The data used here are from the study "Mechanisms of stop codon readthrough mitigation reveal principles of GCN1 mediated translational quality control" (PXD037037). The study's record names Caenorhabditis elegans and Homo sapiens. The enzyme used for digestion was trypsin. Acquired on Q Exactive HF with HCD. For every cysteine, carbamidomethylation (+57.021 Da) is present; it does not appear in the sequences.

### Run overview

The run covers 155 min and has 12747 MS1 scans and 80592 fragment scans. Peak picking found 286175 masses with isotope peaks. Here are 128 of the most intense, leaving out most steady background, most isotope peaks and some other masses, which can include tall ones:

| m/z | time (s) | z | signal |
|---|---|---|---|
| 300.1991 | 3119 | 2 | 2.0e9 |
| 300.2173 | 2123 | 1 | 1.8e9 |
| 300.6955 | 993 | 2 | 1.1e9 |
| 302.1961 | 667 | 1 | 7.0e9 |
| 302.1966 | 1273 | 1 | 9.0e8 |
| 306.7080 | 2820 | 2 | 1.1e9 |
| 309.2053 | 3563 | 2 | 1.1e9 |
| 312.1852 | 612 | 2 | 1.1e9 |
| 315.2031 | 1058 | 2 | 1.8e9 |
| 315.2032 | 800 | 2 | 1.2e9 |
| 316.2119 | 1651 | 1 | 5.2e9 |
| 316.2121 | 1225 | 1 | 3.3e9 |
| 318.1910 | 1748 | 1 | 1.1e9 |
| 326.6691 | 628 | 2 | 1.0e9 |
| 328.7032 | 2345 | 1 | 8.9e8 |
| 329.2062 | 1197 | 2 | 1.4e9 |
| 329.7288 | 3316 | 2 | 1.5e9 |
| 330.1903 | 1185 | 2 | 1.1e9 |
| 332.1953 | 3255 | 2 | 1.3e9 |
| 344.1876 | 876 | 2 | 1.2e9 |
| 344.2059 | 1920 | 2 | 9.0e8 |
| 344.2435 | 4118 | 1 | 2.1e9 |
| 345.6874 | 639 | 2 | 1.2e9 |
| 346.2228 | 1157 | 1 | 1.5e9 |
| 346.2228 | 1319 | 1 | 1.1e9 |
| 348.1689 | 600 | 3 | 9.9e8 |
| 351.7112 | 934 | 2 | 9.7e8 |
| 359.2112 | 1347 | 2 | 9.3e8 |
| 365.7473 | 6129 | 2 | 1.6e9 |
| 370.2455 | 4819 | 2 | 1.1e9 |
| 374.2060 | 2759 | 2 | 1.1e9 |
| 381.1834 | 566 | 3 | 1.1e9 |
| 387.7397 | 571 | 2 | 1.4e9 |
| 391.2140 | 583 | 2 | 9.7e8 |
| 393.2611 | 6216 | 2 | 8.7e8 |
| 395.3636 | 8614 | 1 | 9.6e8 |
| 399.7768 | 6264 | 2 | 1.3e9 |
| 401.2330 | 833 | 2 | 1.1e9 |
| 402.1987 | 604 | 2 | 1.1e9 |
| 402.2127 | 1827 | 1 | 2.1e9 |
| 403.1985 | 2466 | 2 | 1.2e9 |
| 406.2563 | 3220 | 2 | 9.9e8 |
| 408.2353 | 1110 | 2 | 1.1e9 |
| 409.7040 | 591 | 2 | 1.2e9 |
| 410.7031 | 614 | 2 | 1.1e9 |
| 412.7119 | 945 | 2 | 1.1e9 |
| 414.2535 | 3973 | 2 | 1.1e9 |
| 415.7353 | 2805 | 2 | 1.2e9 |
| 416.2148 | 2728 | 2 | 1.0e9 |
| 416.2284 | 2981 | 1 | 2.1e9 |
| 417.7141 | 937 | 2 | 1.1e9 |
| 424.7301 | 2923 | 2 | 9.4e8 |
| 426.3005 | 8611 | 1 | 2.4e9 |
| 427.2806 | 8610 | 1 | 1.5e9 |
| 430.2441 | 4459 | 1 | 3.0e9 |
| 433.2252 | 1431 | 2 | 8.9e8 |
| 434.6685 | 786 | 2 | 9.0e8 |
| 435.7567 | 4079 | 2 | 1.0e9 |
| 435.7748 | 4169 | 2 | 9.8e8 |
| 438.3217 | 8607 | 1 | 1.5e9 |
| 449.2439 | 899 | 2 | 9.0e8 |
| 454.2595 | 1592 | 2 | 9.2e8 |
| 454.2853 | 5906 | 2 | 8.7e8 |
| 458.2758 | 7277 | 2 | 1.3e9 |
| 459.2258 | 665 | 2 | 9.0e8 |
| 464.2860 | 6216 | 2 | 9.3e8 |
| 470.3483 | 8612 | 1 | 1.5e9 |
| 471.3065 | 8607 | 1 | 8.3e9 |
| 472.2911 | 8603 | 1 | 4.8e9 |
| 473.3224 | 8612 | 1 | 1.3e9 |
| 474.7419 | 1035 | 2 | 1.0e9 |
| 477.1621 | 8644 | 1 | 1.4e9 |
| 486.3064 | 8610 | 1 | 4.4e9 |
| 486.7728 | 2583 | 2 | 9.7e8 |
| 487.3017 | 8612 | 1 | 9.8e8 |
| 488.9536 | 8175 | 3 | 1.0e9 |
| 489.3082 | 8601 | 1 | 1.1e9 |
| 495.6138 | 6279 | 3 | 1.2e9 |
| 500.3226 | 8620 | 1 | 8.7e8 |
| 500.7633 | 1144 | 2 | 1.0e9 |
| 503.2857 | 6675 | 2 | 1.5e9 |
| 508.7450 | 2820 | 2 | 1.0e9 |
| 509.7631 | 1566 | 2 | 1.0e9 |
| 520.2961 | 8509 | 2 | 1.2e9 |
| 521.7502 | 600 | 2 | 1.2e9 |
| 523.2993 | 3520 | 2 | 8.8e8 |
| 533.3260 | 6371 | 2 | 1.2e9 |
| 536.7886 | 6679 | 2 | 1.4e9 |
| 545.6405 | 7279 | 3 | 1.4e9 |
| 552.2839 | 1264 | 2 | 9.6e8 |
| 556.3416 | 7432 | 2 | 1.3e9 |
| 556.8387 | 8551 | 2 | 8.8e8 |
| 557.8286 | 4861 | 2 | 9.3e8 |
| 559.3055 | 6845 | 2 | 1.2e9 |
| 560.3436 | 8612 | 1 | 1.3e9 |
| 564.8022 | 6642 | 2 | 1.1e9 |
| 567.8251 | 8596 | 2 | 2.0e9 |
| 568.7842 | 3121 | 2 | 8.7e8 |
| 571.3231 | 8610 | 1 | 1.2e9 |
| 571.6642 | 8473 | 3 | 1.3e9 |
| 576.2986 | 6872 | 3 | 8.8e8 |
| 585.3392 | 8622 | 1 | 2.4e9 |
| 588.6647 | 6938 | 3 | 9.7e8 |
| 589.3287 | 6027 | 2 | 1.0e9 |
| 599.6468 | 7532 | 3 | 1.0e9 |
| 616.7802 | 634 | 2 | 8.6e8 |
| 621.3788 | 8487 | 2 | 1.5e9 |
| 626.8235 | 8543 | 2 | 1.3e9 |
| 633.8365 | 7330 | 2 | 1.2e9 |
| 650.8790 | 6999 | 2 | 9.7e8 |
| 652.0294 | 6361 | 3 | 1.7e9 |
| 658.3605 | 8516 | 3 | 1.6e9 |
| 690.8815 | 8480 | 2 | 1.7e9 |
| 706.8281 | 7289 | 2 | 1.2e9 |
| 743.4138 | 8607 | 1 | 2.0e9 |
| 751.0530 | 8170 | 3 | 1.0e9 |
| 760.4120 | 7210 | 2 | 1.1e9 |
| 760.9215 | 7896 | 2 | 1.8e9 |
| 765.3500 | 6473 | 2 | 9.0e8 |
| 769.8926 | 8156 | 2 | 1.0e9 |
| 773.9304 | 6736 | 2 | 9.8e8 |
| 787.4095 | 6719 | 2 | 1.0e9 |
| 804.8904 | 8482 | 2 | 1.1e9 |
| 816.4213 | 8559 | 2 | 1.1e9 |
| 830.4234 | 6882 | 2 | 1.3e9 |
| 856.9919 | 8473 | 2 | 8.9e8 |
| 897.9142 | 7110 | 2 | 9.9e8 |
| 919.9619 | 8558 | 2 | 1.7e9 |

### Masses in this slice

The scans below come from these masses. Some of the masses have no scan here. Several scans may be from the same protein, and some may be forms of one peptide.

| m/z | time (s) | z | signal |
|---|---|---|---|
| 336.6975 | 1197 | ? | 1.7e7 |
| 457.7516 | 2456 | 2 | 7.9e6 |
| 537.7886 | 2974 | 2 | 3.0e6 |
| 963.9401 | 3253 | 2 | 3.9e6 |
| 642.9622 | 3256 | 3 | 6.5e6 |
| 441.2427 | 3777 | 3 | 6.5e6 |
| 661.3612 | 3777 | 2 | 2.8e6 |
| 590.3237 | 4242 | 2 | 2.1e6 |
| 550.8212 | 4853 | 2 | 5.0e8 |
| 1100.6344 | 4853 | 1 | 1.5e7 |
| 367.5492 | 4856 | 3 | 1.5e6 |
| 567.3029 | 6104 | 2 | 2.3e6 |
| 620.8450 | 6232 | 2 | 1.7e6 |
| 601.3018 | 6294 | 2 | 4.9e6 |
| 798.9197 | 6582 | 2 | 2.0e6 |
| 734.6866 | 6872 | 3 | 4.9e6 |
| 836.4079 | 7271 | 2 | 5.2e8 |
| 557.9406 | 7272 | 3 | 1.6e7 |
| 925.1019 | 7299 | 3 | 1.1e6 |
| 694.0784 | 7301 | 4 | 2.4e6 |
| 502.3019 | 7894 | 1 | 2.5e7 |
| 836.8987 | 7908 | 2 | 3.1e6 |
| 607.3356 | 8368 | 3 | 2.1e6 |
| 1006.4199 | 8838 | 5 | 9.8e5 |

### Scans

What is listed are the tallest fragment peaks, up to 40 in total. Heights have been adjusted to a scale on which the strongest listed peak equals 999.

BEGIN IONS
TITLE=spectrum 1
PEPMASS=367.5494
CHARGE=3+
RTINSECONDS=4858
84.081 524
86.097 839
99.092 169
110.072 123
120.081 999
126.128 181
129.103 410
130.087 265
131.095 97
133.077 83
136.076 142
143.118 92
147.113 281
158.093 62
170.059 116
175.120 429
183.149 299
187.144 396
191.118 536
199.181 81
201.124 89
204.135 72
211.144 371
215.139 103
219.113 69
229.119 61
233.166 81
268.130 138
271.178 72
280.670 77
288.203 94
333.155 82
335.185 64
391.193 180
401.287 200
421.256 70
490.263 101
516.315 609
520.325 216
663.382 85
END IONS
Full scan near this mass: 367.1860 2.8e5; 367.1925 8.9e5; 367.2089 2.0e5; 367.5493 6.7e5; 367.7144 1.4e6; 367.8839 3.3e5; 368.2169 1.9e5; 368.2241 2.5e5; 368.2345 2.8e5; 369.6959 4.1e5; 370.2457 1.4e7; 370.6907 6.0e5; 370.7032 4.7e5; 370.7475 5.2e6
Annotation:
86.097: imm. L/I
175.120: y1
391.193: y3
490.263: y4
199.181: a2
158.093: y1-17
Shortlist: {"LITPSVVSER": "high"}
From: Small ribosomal subunit protein eS25 (rps-25, P52821)

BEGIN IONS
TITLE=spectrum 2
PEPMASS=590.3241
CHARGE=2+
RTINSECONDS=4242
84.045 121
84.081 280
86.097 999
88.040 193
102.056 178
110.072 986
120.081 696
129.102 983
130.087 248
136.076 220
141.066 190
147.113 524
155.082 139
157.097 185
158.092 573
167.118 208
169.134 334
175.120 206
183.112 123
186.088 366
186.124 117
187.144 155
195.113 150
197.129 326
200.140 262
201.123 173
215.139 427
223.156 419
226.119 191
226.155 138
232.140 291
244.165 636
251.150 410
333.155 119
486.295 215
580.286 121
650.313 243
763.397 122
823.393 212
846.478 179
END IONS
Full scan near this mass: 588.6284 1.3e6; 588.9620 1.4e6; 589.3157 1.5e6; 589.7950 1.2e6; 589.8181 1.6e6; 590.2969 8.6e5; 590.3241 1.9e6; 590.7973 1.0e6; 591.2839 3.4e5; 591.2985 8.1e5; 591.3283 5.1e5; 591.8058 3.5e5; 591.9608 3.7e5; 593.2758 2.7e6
Annotation:
86.097: imm. L/I
110.072: imm. H
129.102: y1-18
244.165: y2
147.113: y1
223.156: a2
251.150: b2
84.081: imm. K-17
130.087: y1-17
823.393: b8
88.040: imm. D
102.056: imm. E
226.155: y2-18
84.045: imm. E-18
Shortlist: {"HLEGSIADLPK": "high"}
From: Nuclear Pore complex Protein (npp-3, Q21436)

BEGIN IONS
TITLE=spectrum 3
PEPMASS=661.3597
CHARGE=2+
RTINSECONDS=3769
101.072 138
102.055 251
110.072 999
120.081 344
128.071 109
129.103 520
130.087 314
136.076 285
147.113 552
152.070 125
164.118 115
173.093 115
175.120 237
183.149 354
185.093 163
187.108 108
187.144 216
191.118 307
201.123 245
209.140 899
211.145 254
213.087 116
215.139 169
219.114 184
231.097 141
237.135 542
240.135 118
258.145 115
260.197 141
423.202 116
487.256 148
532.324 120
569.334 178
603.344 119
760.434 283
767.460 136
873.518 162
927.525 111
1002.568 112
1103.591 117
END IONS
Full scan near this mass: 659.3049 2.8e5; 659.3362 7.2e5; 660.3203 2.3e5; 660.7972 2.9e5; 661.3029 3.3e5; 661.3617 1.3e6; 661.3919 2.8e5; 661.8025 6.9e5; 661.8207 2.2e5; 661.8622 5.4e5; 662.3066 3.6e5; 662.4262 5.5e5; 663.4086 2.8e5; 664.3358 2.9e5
Annotation:
147.113: y1
129.103: y1-18
120.081: imm. F
130.087: y1-17
191.118: a2
760.434: y6
102.055: imm. E
219.114: b2
873.518: y7
101.072: imm. Q
532.324: y4
1103.591: y9
1002.568: y8
Shortlist: {"AFTELVETQRK": "very high"}
From: Aldehyde dehydrogenase (alh-4, A0A486WWU7)

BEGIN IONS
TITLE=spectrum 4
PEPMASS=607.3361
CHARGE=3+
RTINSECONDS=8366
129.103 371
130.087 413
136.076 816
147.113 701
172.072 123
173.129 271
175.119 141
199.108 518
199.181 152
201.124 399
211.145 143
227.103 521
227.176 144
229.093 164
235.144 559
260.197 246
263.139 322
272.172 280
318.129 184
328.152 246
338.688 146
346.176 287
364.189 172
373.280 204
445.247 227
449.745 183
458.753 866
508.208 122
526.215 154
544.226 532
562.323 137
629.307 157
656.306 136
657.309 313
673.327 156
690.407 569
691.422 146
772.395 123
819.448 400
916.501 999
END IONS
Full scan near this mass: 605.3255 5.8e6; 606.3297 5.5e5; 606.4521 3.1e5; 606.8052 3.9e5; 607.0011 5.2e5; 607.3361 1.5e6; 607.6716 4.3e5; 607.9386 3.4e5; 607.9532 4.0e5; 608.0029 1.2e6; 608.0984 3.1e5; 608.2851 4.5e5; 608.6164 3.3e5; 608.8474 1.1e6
Annotation:
916.501: y8
458.753: y8^2+
136.076: imm. Y
147.113: y1
690.407: y6
235.144: a2
544.226: int. PETTD
227.103: int. PE
199.108: int. PE-28
130.087: y1-17
819.448: y7
201.124: int. VT
129.103: y1-18
263.139: b2
657.309: int. PETTDL
346.176: b3-18
173.129: int. VT-28
260.197: y2
328.152: int. PET
445.247: b4-18
373.280: y3
318.129: int. TTD
449.745: y8-18^2+
364.189: b3
229.093: int. NGG
199.181: int. LL-28
227.176: int. LL
211.145: int. IP
562.323: b5
172.072: int. NG
772.395: b8-18
Shortlist: {"YVTVVNGGIPETTDLLK selected as M+1": "very high"}
From: Aldehyde dehydrogenase (alh-4, A0A486WWU7)

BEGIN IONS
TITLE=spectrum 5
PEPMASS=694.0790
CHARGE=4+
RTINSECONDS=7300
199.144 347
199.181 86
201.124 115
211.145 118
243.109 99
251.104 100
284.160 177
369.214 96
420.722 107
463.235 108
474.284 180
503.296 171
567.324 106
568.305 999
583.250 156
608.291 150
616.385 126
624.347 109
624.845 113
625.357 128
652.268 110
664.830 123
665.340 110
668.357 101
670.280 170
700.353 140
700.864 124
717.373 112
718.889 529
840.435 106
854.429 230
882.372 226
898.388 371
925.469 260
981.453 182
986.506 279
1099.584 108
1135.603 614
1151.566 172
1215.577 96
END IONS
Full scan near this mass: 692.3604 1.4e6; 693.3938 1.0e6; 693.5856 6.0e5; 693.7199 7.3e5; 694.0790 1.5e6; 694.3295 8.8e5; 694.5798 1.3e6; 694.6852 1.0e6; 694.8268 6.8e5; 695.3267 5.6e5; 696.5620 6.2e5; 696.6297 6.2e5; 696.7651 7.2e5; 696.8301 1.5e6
Annotation:
898.388: b8
503.296: y4
670.280: b6
583.250: b5
608.291: y10^2+
700.353: y12^2+
616.385: y5
664.830: y11^2+
652.268: b6-18
668.357: y12-64^2+
1215.577: y10
Shortlist: {"HSTEQSLDYANQAIDAM[Oxidation]EHILQSR": "high"}
From: Aminopeptidase-like protein AC3.5 (AC3.5, Q17405)
Looks chimeric with: RVPVDGFSAGLVDDNDIYK (3+, m/z 694.02): b5 567.324, b6 624.347, y8 981.453, b10 986.506, b11 1099.584

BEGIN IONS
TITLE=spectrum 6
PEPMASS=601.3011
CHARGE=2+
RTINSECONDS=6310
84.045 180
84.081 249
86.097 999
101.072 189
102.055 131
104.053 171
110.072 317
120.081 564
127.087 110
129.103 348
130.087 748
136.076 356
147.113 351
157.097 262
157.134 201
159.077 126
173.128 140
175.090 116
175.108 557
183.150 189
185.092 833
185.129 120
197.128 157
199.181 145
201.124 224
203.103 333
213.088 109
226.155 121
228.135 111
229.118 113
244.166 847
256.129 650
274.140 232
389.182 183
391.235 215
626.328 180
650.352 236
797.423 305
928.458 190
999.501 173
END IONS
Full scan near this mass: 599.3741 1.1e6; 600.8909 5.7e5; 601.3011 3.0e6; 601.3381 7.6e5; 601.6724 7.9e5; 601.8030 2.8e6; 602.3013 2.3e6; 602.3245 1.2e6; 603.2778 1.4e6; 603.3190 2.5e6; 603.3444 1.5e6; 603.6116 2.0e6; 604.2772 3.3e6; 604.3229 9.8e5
Annotation:
244.166: y2
185.092: b2-18
130.087: y1-17
256.129: b3-18
120.081: imm. F
175.108: a2
147.113: y1
129.103: y1-18
203.103: b2
797.423: y7
84.081: imm. K-17
650.352: y6
274.140: b3
391.235: y3
928.458: y8
999.501: y9
104.053: imm. M
159.077: int. SA
226.155: y2-18
Shortlist: {"TTAMFSATFPK": "very high"}
From: RNA helicase (vbh-1, Q65XX1)

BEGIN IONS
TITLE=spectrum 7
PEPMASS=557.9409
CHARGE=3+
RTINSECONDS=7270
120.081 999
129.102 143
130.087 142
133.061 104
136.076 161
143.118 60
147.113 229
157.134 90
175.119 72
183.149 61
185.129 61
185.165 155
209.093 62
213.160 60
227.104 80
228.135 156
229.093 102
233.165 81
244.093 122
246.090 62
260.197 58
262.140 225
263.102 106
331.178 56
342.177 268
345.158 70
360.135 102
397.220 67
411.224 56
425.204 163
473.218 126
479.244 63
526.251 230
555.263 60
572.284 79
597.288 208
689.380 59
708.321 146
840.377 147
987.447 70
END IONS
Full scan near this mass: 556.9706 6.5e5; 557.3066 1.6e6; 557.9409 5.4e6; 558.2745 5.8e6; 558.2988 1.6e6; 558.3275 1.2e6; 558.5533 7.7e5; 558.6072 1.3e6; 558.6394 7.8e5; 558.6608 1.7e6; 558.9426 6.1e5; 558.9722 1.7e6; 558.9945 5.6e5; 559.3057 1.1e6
Annotation:
120.081: imm. F
342.177: b3
526.251: y4
147.113: y1
262.140: y2
597.288: y5
425.204: y3
136.076: imm. Y
228.135: b2
185.165: int. VL-28
840.377: y7
708.321: y6-17
129.102: y1-18
130.087: y1-17
473.218: b4
244.093: int. DQ
263.102: int. FD
229.093: int. NN
360.135: int. NNM
572.284: b5
345.158: int. NMV
987.447: y8
246.090: int. NM
555.263: b5-17
213.160: int. VL
Shortlist: {"LNNMVLFDQATYDK": "very high"}
From: Small ribosomal subunit protein eS25 (rps-25, P52821)

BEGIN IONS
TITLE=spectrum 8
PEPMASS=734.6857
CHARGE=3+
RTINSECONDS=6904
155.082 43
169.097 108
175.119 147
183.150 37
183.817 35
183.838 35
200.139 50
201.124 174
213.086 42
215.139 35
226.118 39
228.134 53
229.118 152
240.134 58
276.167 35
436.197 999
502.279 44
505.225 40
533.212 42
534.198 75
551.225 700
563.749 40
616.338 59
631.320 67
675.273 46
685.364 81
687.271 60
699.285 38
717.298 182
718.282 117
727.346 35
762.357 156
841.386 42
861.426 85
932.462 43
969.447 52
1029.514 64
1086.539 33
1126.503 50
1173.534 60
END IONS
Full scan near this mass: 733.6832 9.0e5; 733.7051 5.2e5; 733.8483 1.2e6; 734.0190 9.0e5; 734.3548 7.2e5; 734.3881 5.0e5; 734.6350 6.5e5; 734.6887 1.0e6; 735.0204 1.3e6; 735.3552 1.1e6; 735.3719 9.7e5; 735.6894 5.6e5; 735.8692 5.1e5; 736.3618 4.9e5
Annotation:
762.357: y6
175.119: y1
861.426: y7
631.320: y5
1029.514: y9
1173.534: b11
969.447: b9
502.279: y4
932.462: y8
841.386: b7
226.118: b4^2+
1086.539: y10
Shortlist: {"AIEHFNEAGFGPAVMENVNR": "very high"}
From: RNA helicase (vbh-1, Q65XX1)

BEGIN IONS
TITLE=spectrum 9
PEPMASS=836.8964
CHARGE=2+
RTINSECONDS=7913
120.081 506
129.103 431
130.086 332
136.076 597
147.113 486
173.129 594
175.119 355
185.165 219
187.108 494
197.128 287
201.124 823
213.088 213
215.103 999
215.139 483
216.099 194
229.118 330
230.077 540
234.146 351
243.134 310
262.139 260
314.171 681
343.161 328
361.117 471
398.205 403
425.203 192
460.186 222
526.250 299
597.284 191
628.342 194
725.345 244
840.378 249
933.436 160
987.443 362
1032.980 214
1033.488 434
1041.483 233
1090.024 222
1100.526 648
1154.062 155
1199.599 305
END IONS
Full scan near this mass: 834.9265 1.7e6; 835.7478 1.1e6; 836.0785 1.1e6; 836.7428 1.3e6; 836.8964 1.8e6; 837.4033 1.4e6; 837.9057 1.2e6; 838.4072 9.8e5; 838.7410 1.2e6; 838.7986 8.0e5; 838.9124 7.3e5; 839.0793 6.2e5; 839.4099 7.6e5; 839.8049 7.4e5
Against scan 7, the neutral mass is about 0.98 Da heavier. The peaks in common include that scan's y1, y2, y3, y4, y5, y7 and y8. Moved by the same mass: that scan's b2 to 229.118, b3 to 343.161.
Annotation:
201.124: a2
1100.526: y9
136.076: imm. Y
230.077: int. N[Deamidated]N
120.081: imm. F
147.113: y1
361.117: int. N[Deamidated]NM
129.103: y1-18
987.443: y8
130.086: y1-17
229.118: b2
343.161: b3
1199.599: y10
526.250: y4
262.139: y2
840.378: y7
725.345: y6
460.186: int. N[Deamidated]NMV
425.203: y3
597.284: y5
Shortlist: {"LN[Deamidated]NMVLFDQATYDK": "high"}
From: Small ribosomal subunit protein eS25 (rps-25, P52821)

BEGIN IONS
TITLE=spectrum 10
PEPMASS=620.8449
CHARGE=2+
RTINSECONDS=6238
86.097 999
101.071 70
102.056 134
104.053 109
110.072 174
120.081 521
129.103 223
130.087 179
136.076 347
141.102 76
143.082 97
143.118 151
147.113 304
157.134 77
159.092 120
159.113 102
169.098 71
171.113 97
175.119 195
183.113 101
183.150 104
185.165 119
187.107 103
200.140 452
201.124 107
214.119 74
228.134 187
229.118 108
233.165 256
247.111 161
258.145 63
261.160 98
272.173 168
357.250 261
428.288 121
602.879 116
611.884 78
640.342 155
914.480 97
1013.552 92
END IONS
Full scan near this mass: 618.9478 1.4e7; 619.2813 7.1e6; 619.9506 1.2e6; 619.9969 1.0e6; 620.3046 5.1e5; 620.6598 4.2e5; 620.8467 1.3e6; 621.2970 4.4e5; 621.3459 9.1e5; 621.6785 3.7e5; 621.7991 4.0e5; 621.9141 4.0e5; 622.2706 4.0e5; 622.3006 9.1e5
Annotation:
86.097: imm. L/I
200.140: a2
147.113: y1
357.250: y3
129.103: y1-18
228.134: b2
130.087: y1-17
102.056: imm. E
428.288: y4
914.480: y8
1013.552: y9
Shortlist: {"NLVEDEIAPIK": "high"}
From: F-box domain-containing protein (skpt-1, Q09397)

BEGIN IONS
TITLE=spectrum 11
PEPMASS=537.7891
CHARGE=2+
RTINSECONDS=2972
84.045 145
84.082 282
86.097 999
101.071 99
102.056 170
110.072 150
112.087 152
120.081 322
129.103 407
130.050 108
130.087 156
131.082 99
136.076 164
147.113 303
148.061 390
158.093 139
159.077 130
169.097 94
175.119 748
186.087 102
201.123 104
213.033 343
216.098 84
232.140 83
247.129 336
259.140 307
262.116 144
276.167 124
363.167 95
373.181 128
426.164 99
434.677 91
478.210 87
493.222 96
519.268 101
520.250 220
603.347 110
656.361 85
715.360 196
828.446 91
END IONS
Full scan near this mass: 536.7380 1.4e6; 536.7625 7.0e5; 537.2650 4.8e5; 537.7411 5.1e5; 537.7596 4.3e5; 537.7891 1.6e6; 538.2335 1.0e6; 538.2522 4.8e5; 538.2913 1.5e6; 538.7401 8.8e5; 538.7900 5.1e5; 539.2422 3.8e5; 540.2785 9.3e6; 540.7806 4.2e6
Annotation:
86.097: imm. L/I
148.061: y1
247.129: y2
84.082: imm. K-17
715.360: b7
102.056: imm. E
84.045: imm. E-18
130.050: y1-18
828.446: b8
Shortlist: {"ATKEADVIVE": "high"}
From: Small ribosomal subunit protein eS25 (rps-25, P52821)

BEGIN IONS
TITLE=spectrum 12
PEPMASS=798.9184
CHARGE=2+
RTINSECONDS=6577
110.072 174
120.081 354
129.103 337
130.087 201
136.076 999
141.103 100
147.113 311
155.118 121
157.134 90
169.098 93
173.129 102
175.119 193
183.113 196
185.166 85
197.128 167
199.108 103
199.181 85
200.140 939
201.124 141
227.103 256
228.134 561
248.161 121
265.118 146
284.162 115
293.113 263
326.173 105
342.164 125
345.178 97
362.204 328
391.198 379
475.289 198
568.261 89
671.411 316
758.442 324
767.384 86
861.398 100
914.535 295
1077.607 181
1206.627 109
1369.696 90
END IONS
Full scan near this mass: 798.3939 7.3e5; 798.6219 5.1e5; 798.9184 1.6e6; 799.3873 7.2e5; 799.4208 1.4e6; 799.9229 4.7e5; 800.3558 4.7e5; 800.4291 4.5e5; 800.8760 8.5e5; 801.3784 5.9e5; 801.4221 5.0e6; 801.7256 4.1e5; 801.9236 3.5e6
Annotation:
136.076: imm. Y
200.140: a2
228.134: b2
391.198: b3
129.103: y1-18
362.204: y3
758.442: y7
671.411: y6
147.113: y1
914.535: y9
293.113: int. YE
130.087: y1-17
475.289: y4
1077.607: y10
197.128: int. PV
265.118: int. YE-28
248.161: y2
284.162: int. VSP
1206.627: y11
345.178: y3-17
1369.696: y12
Shortlist: {"NLYEYGVSPVINTK": "very high"}
From: Chitin synthase chs-1 (chs-1, G5ECD6)

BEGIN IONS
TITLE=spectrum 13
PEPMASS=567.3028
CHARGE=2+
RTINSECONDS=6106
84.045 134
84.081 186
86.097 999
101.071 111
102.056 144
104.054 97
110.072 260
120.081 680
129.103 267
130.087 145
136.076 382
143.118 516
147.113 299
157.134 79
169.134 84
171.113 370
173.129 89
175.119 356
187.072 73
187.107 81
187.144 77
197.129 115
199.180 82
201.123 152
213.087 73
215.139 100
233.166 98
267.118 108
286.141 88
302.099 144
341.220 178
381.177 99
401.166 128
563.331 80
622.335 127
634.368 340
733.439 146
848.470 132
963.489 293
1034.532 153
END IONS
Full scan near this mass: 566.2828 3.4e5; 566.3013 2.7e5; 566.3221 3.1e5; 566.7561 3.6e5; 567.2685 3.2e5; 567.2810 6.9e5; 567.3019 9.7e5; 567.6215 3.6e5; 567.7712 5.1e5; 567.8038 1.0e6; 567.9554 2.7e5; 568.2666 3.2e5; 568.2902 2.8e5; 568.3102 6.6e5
Annotation:
86.097: imm. L/I
120.081: imm. F
143.118: a2
171.113: b2
175.119: y1
634.368: y5
963.489: y8
1034.532: y9
733.439: y6
302.099: int. ADD
84.045: imm. Q-17
848.470: y7
401.166: b4
101.071: imm. Q
286.141: b3
563.331: y4
187.072: int. AD
Shortlist: {"VADDVAQFIR": "very high"}
From: Vacuolar protein sorting-associated protein 45 (vps-45, H2KYN0)

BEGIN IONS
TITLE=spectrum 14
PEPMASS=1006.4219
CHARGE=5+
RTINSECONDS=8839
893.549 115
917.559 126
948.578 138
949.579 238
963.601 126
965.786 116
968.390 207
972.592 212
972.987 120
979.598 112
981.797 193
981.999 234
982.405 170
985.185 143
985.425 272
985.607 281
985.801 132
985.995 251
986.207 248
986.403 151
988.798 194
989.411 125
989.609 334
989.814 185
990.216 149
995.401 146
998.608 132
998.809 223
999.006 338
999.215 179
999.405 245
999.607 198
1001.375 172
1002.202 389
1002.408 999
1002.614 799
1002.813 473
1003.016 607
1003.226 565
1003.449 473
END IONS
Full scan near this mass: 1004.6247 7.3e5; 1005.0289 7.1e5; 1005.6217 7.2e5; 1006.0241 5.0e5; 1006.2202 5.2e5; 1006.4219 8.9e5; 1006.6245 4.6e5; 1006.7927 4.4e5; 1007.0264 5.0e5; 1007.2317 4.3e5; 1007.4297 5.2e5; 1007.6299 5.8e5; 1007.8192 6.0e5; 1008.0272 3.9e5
Annotation: none
Shortlist: unidentified

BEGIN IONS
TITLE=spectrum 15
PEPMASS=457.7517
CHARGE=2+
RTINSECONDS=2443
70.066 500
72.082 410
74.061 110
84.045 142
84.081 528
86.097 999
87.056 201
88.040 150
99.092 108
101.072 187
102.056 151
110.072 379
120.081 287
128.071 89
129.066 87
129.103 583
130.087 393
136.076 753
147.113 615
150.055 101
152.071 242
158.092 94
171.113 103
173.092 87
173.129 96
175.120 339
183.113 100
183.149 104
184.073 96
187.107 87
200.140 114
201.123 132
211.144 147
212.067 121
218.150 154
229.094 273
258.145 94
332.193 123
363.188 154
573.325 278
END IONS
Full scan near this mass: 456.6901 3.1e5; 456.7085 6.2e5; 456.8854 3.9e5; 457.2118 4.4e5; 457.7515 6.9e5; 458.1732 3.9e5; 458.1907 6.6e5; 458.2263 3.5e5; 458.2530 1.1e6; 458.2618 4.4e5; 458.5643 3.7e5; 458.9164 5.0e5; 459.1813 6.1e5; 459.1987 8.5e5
Annotation:
86.097: imm. L/I
147.113: y1
129.103: y1-18
84.081: imm. K-17
70.066: imm. P
130.087: y1-17
573.325: y5
229.094: b2
87.056: a1
363.188: y3
102.056: imm. E
84.045: imm. E-18
212.067: b2-17
258.145: y2-18
Shortlist: {"NNIPLSEK": "high"}
From: Aminopeptidase-like protein AC3.5 (AC3.5, Q17405)

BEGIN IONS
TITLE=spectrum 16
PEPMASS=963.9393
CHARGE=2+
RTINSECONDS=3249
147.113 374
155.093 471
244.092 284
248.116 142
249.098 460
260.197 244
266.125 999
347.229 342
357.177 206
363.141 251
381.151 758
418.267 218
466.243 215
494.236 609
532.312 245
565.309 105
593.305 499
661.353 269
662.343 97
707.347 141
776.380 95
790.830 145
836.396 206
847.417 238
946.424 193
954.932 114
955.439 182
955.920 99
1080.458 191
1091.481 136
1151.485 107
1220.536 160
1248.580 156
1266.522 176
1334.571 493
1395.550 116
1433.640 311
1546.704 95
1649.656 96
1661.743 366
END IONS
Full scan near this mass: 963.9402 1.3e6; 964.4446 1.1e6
Annotation:
266.125: b2
381.151: b3
494.236: b4
593.305: b5
1334.571: y12
249.098: b2-17
147.113: y1
1661.743: y15
347.229: y3
1433.640: y13
244.092: int. QD
661.353: y6
363.141: b3-18
532.312: y5
260.197: y2
847.417: y8
418.267: y4
466.243: a4
836.396: b7
357.177: int. QDI
1080.458: b9
955.439: precursor-18^2+ isotope
1266.522: b11
1220.536: y11
790.830: b14^2+
248.116: b2-18
707.347: b6
1091.481: y10
954.932: precursor-18^2+
565.309: a5
1649.656: b15-18
776.380: y7
Shortlist: {"HQDIVNEEDADENASIK": "very high"}
From: Aminopeptidase-like protein AC3.5 (AC3.5, Q17405)

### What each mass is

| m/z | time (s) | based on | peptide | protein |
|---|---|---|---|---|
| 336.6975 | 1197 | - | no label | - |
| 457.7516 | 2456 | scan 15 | NNIPLSEK | AC3.5 |
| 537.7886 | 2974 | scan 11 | ATKEADVIVE | rps-25 |
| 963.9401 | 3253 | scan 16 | HQDIVNEEDADENASIK | AC3.5 |
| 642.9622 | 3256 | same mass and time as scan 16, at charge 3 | HQDIVNEEDADENASIK | AC3.5 |
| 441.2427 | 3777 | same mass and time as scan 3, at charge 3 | AFTELVETQRK | alh-4 |
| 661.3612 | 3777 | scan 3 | AFTELVETQRK | alh-4 |
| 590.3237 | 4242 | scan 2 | HLEGSIADLPK | npp-3 |
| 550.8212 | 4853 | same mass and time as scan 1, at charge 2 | LITPSVVSER | rps-25 |
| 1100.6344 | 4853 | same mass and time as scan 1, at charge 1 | LITPSVVSER | rps-25 |
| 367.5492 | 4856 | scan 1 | LITPSVVSER | rps-25 |
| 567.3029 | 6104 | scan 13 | VADDVAQFIR | vps-45 |
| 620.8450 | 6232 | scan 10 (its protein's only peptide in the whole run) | NLVEDEIAPIK | skpt-1 (rests on one peptide) |
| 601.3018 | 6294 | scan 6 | TTAMFSATFPK | vbh-1 |
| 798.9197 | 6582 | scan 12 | NLYEYGVSPVINTK | chs-1 |
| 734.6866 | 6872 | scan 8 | AIEHFNEAGFGPAVMENVNR | vbh-1 |
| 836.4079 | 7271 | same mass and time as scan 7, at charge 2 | LNNMVLFDQATYDK | rps-25 |
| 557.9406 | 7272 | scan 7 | LNNMVLFDQATYDK | rps-25 |
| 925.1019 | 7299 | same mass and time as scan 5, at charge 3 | HSTEQSLDYANQAIDAM[Oxidation]EHILQSR | AC3.5 |
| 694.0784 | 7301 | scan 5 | HSTEQSLDYANQAIDAM[Oxidation]EHILQSR | AC3.5 |
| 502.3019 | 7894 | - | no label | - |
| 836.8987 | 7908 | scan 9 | LN[Deamidated]NMVLFDQATYDK | rps-25 |
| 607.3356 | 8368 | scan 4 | YVTVVNGGIPETTDLLK selected as M+1 | alh-4 |
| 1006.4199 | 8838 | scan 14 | no label | - |

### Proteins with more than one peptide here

- Scans 1, 7, 9 and 11: 3 peptides of Small ribosomal subunit protein eS25 (rps-25, P52821). These scans cover residues 40-53, 63-72 and 108-117 of its 117 residues.
- Scans 3 and 4: 2 peptides of Aldehyde dehydrogenase (alh-4, A0A486WWU7). These scans cover residues 2-12 and 161-177 of its 495 residues.
- Scans 5, 15 and 16: 3 peptides of Aminopeptidase-like protein AC3.5 (AC3.5, Q17405). These scans cover residues 32-39, 131-147 and 419-442 of its 1090 residues.
- Scans 6 and 8: 2 peptides of RNA helicase (vbh-1, Q65XX1). These scans cover residues 137-156 and 333-343 of its 660 residues.